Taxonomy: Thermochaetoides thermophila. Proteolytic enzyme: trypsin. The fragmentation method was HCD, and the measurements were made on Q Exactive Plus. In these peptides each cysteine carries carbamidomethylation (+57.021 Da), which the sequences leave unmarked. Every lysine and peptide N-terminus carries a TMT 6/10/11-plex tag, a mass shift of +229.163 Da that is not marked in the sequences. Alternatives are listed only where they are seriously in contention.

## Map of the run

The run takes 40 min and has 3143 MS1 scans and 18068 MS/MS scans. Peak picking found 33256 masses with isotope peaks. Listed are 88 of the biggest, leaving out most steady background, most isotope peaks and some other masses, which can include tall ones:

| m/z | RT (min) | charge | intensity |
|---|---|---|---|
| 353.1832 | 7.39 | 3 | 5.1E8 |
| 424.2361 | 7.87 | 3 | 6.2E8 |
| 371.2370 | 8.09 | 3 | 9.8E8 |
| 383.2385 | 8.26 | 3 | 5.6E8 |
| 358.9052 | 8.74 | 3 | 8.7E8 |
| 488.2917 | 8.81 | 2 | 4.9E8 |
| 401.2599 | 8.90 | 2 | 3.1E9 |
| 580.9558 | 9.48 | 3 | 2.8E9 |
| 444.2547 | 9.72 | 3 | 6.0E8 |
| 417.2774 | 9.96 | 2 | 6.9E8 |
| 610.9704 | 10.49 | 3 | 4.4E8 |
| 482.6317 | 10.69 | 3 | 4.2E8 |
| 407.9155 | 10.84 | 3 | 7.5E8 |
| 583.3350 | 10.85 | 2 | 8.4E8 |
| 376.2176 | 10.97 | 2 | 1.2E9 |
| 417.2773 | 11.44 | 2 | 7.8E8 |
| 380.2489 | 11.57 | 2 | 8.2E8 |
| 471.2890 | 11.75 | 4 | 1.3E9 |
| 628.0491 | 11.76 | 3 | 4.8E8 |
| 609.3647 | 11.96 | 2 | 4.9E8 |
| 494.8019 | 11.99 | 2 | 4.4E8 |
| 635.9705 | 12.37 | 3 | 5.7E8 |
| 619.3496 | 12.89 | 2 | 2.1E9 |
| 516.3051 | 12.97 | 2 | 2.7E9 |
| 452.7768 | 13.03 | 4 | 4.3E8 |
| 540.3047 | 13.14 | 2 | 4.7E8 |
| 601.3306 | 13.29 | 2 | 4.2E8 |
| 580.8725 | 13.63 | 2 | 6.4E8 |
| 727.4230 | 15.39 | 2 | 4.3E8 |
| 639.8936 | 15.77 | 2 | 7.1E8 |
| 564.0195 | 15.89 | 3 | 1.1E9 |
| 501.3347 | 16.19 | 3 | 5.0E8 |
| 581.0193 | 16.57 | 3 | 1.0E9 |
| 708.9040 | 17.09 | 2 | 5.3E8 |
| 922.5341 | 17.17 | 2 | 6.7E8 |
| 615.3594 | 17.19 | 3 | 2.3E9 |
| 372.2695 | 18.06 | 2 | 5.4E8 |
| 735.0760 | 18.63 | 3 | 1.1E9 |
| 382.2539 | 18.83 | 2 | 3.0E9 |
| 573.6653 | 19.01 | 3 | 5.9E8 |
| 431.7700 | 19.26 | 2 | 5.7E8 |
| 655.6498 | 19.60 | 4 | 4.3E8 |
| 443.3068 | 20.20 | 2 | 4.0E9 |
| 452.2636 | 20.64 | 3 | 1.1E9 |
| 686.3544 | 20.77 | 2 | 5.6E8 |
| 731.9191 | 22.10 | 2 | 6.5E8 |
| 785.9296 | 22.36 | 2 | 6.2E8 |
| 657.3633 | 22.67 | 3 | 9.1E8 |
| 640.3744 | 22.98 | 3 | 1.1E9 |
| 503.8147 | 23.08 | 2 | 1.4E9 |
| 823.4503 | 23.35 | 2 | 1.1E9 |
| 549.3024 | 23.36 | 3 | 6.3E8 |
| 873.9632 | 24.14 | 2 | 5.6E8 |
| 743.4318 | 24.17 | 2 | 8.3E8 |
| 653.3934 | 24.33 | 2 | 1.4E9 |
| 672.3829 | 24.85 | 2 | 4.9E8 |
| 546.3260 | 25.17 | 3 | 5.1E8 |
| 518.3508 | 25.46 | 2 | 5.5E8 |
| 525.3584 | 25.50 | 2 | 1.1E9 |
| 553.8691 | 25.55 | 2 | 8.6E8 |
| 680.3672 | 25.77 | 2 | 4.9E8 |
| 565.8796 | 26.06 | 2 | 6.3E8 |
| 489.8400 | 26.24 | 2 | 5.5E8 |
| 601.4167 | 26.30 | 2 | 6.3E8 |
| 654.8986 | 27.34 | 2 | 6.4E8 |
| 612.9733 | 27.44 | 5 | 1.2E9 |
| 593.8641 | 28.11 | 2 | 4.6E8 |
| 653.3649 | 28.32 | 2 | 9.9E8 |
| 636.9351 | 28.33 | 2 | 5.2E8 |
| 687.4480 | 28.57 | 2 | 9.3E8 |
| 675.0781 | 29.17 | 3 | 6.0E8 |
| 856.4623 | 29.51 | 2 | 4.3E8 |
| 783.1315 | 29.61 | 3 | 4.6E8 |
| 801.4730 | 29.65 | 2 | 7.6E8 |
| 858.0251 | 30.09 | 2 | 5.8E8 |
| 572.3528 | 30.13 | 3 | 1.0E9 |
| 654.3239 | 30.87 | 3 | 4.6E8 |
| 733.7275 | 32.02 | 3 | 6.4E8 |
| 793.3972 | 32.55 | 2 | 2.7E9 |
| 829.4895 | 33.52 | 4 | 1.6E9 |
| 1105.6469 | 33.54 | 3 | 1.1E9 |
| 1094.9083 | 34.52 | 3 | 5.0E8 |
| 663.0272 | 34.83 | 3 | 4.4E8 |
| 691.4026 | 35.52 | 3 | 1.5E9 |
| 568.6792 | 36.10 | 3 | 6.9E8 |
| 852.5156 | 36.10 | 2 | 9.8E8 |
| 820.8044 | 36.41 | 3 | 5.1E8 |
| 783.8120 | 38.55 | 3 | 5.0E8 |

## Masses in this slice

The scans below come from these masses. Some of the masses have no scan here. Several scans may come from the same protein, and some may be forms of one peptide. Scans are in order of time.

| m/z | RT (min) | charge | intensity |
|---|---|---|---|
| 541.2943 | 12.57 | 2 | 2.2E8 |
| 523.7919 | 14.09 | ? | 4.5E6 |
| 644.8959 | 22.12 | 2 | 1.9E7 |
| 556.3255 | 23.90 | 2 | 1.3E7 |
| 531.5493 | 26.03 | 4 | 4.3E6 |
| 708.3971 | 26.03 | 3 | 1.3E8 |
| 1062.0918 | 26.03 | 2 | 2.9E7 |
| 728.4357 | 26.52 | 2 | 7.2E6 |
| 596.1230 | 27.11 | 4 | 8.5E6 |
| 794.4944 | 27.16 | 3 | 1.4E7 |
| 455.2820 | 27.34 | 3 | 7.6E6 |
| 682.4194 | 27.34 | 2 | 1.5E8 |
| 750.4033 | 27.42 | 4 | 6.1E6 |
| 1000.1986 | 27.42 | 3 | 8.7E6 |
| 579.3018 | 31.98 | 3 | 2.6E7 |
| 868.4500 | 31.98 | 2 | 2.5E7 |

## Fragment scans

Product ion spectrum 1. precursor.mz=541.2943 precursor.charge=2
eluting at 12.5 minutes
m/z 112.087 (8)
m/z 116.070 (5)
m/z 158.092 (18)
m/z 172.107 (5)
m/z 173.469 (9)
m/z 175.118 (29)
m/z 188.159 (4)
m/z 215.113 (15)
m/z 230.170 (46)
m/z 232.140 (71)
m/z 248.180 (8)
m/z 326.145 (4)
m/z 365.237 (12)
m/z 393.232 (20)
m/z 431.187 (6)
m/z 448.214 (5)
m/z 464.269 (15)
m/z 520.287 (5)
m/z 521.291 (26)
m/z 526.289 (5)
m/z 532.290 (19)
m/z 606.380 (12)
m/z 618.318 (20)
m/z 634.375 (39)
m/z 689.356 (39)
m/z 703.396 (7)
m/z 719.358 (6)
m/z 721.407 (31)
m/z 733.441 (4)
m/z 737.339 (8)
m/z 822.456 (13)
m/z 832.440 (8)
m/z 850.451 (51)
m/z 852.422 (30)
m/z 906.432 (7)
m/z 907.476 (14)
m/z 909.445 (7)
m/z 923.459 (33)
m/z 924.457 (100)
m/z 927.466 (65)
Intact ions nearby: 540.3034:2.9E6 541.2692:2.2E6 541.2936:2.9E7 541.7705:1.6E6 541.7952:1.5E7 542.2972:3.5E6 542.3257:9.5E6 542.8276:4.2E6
Proposed peptide: YAGISEGR (0.99)
Peak identities:
112.087	immonium R-NH3
158.092	y1-NH3
175.118	y1
215.113	y2-NH3
230.170	cleaved tag
232.140	y2
365.237	a1
393.232	b1
431.187	y4-NH3
448.214	y4
464.269	b2
521.291	b3
532.290	precursor-H2O^2+
606.380	a4
618.318	y6
634.375	b4
689.356	y7
703.396	b5-H2O
721.407	b5
822.456	a6
832.440	b6-H2O
850.451	b6
907.476	b7

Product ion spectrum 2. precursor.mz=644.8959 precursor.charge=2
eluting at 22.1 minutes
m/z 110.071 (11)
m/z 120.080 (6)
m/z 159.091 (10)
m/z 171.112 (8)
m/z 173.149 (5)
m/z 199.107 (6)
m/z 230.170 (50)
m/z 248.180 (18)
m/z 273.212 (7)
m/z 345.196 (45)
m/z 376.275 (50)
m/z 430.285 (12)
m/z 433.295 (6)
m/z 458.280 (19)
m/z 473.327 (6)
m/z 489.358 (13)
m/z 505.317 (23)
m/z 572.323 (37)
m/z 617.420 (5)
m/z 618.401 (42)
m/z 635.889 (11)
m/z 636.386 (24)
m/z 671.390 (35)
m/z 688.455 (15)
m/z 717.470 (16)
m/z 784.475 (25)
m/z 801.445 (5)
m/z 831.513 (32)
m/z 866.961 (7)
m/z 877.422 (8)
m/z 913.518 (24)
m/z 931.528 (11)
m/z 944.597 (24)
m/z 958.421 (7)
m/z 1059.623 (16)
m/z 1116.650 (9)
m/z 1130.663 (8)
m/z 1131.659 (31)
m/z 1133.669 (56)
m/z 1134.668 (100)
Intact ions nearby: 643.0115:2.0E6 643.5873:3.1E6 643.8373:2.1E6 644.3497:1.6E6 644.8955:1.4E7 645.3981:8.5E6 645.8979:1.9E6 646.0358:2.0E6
Proposed peptide: DINVLEK (0.99)
Peak identities:
230.170	cleaved tag
345.196	b1
376.275	y1
430.285	a2
458.280	b2
505.317	y2
572.323	b3
618.401	y3
635.889	precursor-H2O^2+
636.386	precursor-NH3^2+
671.390	b4
717.470	y4
784.475	b5
831.513	y5
913.518	b6
944.597	y6

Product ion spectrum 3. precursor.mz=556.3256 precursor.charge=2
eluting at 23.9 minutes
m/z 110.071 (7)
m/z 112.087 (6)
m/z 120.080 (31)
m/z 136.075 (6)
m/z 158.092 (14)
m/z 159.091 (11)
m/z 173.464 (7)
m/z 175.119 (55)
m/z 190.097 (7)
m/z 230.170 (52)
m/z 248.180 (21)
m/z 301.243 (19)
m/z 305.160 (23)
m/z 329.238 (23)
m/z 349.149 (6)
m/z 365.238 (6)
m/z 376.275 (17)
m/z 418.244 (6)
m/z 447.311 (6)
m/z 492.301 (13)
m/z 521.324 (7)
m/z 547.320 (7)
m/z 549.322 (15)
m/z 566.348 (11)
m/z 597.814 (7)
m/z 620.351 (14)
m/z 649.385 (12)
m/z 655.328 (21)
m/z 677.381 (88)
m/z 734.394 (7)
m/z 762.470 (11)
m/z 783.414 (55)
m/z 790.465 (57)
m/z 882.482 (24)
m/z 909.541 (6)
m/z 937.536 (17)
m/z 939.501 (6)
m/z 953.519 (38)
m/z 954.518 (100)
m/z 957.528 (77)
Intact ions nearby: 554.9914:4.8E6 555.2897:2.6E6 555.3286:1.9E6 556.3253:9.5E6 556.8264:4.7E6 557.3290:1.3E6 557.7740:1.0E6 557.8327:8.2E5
Proposed peptide: VYGQLFR (0.99)
Peak identities:
112.087	immonium R-NH3
120.080	immonium F
136.075	immonium Y
158.092	y1-NH3
175.119	y1
230.170	cleaved tag
301.243	a1
305.160	y2-NH3
329.238	b1
349.149	internal-YGQ
418.244	y3-NH3
492.301	b2
521.324	a3
547.320	precursor-H2O^2+
549.322	b3
620.351	y5
649.385	a4
677.381	b4
762.470	a5
783.414	y6
790.465	b5
909.541	a6
937.536	b6

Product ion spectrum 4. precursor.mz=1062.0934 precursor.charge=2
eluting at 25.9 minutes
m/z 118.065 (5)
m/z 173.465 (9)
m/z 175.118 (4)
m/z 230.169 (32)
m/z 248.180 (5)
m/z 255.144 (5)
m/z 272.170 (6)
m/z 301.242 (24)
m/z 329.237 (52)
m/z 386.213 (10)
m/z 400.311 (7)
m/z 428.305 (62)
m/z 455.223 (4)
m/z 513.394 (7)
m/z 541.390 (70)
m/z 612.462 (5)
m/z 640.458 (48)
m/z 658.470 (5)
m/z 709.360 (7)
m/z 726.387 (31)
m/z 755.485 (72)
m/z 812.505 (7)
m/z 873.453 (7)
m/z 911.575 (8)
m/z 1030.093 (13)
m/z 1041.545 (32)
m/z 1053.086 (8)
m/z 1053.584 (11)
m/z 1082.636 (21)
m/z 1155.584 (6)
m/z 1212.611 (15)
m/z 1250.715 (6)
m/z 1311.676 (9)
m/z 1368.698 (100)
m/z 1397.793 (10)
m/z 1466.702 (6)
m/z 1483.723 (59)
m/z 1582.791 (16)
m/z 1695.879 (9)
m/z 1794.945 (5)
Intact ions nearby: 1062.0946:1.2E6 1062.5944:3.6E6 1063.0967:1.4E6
Proposed peptide: VVLVN[+0.9840]GVGNPAFPQAASPR (0.99)
Peak identities:
175.118	y1
230.169	cleaved tag
255.144	y2-NH3
272.170	y2
301.242	a1
329.237	b1
400.311	a2
428.305	b2
455.223	internal-PQAAS
513.394	a3
541.390	b3
612.462	a4
640.458	b4
709.360	y7-NH3
726.387	y7
755.485	b5
812.505	b6
873.453	y8
911.575	b7
1041.545	y10
1053.086	precursor-H2O^2+
1053.584	precursor-NH3^2+
1082.636	b9
1155.584	y11
1212.611	y12
1250.715	b11
1311.676	y13
1368.698	y14
1397.793	b12
1466.702	y15-NH3
1483.723	y15
1582.791	y16
1695.879	y17
1794.945	y18

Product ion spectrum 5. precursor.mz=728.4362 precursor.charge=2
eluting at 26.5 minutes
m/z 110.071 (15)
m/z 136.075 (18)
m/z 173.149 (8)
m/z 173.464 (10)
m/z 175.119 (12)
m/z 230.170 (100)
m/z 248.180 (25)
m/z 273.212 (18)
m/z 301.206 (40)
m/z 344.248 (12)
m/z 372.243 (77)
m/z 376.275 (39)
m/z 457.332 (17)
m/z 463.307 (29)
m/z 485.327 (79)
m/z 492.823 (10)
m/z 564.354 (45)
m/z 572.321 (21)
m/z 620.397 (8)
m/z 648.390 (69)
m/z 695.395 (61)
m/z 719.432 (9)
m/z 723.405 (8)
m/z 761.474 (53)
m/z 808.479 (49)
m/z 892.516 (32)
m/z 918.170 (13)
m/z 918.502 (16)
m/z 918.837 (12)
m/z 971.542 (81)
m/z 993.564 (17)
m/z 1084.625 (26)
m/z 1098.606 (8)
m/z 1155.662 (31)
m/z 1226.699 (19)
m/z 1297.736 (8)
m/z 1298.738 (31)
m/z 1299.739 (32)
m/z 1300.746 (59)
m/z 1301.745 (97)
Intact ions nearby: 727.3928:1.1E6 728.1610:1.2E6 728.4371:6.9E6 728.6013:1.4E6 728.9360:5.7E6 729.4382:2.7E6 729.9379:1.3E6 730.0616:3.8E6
Proposed peptide: AAIYLMTSK (0.99)
Peak identities:
136.075	immonium Y
230.170	cleaved tag
273.212	a1
301.206	b1
344.248	a2
372.243	b2
376.275	y1
457.332	a3
463.307	y2
485.327	b3
564.354	y3
620.397	a4
648.390	b4
695.395	y4
719.432	precursor-H2O^2+
761.474	b5
808.479	y5
892.516	b6
971.542	y6
993.564	b7
1084.625	y7
1155.662	y8

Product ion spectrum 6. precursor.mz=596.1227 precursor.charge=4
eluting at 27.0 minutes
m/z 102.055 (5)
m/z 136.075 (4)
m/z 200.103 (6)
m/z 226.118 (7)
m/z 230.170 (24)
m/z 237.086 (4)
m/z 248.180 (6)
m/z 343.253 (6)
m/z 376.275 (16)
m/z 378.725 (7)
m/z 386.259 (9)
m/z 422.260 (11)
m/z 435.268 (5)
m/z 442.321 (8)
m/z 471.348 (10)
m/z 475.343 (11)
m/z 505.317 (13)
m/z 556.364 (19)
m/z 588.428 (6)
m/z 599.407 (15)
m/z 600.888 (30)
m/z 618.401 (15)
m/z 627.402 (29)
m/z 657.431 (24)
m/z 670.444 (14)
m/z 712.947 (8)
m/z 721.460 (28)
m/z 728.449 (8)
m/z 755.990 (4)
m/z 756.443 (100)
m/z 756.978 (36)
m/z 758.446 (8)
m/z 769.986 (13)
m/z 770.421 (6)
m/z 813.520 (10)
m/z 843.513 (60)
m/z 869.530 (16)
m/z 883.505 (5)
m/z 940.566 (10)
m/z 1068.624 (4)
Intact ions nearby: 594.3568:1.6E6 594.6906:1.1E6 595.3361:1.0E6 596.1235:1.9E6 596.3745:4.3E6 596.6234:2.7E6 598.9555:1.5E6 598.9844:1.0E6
Proposed peptide: LVNAEIAQLKPQIEK (0.99)
Peak identities:
102.055	immonium E
200.103	internal-AQ
226.118	internal-PQ
230.170	cleaved tag
343.253	b1
376.275	y1
422.260	y5^2+
442.321	b2
471.348	internal-LK
505.317	y2
556.364	b3
599.407	a4
600.888	y6^2+
618.401	y3
627.402	b4
657.431	y7^2+
670.444	internal-AQLK
712.947	y8-NH3^2+
721.460	y8^2+
728.449	y4-H2O
756.443	b5
756.978	y9^2+
769.986	b10^2+
813.520	y10^2+
843.513	y5
869.530	b6
940.566	b7
1068.624	b8

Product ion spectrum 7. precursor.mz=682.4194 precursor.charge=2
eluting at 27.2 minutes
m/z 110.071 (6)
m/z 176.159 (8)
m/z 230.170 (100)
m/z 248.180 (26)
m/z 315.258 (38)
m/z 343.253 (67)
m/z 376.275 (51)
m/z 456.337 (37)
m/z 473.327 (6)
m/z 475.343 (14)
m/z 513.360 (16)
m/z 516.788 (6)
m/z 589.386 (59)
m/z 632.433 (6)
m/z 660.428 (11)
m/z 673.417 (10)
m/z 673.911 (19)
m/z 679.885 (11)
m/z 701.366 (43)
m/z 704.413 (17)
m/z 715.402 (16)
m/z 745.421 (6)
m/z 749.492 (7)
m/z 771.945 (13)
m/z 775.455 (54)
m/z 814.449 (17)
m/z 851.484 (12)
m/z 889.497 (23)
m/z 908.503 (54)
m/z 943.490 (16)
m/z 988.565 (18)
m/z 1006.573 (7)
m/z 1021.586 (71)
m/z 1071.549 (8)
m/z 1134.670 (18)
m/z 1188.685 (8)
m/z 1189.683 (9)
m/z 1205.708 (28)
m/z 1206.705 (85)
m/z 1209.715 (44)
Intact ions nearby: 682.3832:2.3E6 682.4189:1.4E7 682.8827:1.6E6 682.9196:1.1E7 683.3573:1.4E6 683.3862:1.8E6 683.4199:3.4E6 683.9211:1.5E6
Proposed peptide: ILGFDNVK (0.99)
Peak identities:
230.170	cleaved tag
315.258	a1
343.253	b1
376.275	y1
456.337	b2
475.343	y2
513.360	b3
589.386	y3
632.433	a4
660.428	b4
673.417	precursor-H2O^2+
673.911	precursor-NH3^2+
704.413	y4
775.455	b5
851.484	y5
889.497	b6
908.503	y6
988.565	b7
1021.586	y7

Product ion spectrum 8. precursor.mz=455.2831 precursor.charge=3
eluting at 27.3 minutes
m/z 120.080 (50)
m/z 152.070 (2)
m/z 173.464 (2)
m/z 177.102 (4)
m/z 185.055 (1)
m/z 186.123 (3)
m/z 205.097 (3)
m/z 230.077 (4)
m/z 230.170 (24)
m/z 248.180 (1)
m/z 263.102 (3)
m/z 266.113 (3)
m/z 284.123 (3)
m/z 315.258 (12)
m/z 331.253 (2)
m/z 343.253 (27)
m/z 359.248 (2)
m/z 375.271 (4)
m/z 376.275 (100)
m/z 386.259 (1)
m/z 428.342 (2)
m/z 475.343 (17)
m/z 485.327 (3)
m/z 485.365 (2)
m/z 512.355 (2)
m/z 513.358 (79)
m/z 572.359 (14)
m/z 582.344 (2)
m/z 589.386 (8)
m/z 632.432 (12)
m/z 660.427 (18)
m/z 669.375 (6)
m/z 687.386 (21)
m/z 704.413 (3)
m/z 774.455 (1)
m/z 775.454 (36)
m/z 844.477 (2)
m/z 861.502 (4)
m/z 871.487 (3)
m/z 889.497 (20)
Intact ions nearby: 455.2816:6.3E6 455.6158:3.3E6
The same neutral mass as scan 7, in a different charge state and at about the same time. Recurring here: scan 7's b3, b4, b5, b6, y1, y2, y3 and y4.
Proposed peptide: ILGFDNVK (0.99)
Peak identities:
120.080	immonium F
177.102	internal-GF-CO
205.097	internal-GF
230.077	internal-DN
230.170	cleaved tag
263.102	internal-FD
315.258	a1
343.253	b1
359.248	y1-NH3
376.275	y1
428.342	a2
475.343	y2
485.365	a3
513.358	b3
572.359	y3-NH3
589.386	y3
632.432	a4
660.427	b4
687.386	y4-NH3
704.413	y4
775.454	b5
861.502	a6
871.487	b6-H2O
889.497	b6

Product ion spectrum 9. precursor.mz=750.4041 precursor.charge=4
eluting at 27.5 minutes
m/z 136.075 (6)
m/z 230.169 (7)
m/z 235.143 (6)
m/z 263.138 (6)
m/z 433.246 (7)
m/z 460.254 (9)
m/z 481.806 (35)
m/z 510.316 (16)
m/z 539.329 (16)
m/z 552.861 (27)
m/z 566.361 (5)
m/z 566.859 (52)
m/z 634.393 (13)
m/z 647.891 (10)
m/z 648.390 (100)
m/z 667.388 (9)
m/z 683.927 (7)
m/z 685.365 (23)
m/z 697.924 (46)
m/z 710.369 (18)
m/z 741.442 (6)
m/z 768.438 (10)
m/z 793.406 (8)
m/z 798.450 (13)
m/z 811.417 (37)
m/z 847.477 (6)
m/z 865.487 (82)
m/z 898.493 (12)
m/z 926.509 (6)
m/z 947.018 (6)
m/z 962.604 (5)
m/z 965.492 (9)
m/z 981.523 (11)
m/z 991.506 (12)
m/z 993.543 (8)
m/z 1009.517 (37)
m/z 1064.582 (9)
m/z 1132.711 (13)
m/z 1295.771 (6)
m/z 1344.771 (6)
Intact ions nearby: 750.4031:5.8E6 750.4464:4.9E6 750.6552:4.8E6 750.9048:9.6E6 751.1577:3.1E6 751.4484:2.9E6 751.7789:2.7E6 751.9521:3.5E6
Proposed peptide: FEGFTPTPPPPAPGALQAQPTGAPGPIR (0.90)
Peak identities:
230.169	cleaved tag
433.246	y9^2+
460.254	internal-PPPPA
539.329	y5
667.388	y7
710.369	b4
768.438	y8
793.406	b5-H2O
811.417	b5
847.477	y9-H2O
865.487	y9
898.493	y19^2+
947.018	y20^2+
981.523	a7
991.506	b7-H2O
993.543	y10
1009.517	b7
1064.582	y11

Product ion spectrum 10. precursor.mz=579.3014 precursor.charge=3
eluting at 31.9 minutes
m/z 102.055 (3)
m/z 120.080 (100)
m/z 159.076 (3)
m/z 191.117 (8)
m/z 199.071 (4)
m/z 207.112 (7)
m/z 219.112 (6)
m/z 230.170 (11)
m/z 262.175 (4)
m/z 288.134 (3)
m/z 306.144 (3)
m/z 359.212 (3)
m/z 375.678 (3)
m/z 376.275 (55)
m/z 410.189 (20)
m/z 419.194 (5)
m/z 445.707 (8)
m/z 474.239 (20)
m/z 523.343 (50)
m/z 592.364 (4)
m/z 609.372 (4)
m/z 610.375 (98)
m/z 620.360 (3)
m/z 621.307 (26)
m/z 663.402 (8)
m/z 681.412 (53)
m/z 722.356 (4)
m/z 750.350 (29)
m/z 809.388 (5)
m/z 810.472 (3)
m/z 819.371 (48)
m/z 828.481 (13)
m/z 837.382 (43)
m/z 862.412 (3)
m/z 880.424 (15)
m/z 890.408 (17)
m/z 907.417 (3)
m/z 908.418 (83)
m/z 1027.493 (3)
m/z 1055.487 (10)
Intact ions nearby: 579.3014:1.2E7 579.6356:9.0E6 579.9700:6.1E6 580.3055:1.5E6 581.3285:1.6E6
Proposed peptide: EDFESAFASFK (0.99)
Peak identities:
102.055	immonium E
120.080	immonium F
159.076	internal-SA
191.117	internal-AF-CO
219.112	internal-AF
230.170	cleaved tag
262.175	y2^2+
288.134	internal-SAF-H2O
306.144	internal-SAF
359.212	b1
376.275	y1
474.239	b2
523.343	y2
592.364	y3-H2O
610.375	y3
621.307	b3
663.402	y4-H2O
681.412	y4
722.356	a4
750.350	b4
809.388	a5
810.472	y5-H2O
819.371	b5-H2O
828.481	y5
837.382	b5
880.424	a6
890.408	b6-H2O
908.418	b6
1027.493	a7
1055.487	b7

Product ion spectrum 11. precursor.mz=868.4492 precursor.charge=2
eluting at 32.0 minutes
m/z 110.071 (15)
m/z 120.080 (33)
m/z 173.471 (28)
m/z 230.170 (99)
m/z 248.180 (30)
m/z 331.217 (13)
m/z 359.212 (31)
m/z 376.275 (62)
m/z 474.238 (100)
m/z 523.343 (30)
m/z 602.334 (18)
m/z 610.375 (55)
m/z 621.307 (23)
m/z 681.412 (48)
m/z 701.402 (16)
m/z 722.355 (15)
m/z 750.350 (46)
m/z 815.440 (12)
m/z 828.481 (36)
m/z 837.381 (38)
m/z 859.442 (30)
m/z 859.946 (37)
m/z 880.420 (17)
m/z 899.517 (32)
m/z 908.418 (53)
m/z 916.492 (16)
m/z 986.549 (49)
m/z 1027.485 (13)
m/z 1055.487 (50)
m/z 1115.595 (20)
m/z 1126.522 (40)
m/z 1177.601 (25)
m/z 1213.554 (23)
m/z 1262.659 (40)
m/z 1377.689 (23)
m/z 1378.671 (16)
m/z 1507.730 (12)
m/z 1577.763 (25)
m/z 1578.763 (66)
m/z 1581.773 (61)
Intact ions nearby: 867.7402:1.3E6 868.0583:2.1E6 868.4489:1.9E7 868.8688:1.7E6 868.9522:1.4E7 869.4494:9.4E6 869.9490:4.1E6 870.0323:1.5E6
Same neutral mass as scan 10, in a different charge state and at about the same time. Recurring here: that scan's b5, b6, b7, y1, y2, y3, y4 and y5.
Proposed peptide: EDFESAFASFK (0.99)
Peak identities:
120.080	immonium F
230.170	cleaved tag
331.217	a1
359.212	b1
376.275	y1
474.238	b2
523.343	y2
610.375	y3
621.307	b3
681.412	y4
722.355	a4
750.350	b4
828.481	y5
837.381	b5
859.442	precursor-H2O^2+
859.946	precursor-H2O^2+ iso1
880.420	a6
899.517	y6
908.418	b6
986.549	y7
1027.485	a7
1055.487	b7
1115.595	y8
1126.522	b8
1213.554	b9
1262.659	y9
1377.689	y10

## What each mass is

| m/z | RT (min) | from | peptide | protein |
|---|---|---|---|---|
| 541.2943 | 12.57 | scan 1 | YAGISEGR | Rhodanese domain-containing protein (G0SFT0) |
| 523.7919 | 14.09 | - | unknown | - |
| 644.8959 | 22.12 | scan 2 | DINVLEK | Uncharacterized protein (G0RZE8) |
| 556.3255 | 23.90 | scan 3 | VYGQLFR | Putative calcium ion binding protein (G0S1Y0) |
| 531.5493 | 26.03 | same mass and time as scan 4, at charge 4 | VVLVN[+0.9840]GVGNPAFPQAASPR | Rhodanese domain-containing protein (G0SFT0) |
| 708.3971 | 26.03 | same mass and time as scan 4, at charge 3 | VVLVN[+0.9840]GVGNPAFPQAASPR | Rhodanese domain-containing protein (G0SFT0) |
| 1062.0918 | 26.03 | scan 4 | VVLVN[+0.9840]GVGNPAFPQAASPR | Rhodanese domain-containing protein (G0SFT0) |
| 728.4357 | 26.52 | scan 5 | AAIYLMTSK | Uncharacterized protein (G0RZE8) |
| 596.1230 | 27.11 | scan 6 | LVNAEIAQLKPQIEK | Putative calcium ion binding protein (G0S1Y0) |
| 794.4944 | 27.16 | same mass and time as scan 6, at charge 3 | LVNAEIAQLKPQIEK | Putative calcium ion binding protein (G0S1Y0) |
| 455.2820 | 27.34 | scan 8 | ILGFDNVK | Rhodanese domain-containing protein (G0SFT0) |
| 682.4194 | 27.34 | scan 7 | ILGFDNVK | Rhodanese domain-containing protein (G0SFT0) |
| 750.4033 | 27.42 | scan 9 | FEGFTPTPPPPAPGALQAQPTGAPGPIR | Putative calcium ion binding protein (G0S1Y0) |
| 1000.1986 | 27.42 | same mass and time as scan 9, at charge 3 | FEGFTPTPPPPAPGALQAQPTGAPGPIR | Putative calcium ion binding protein (G0S1Y0) |
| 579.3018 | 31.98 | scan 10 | EDFESAFASFK | Putative calcium ion binding protein (G0S1Y0) |
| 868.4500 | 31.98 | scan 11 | EDFESAFASFK | Putative calcium ion binding protein (G0S1Y0) |

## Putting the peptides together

- Scans 1, 4, 7 and 8: 3 peptides of Rhodanese domain-containing protein (CTHT_0072010, G0SFT0, Chaetomium thermophilum). These scans cover residues 131-149, 156-163 and 308-315 of its 332 residues.
- Scans 2 and 5: 2 peptides of Uncharacterized protein (CTHT_0002710, G0RZE8, Chaetomium thermophilum). These scans cover residues 12-18 and 184-192 of its 267 residues.
- Scans 3, 6, 9, 10 and 11: 4 peptides of Putative calcium ion binding protein (CTHT_0015240, G0S1Y0, Chaetomium thermophilum). These scans cover residues 22-28, 107-134, 637-651 and 896-906 of its 1274 residues.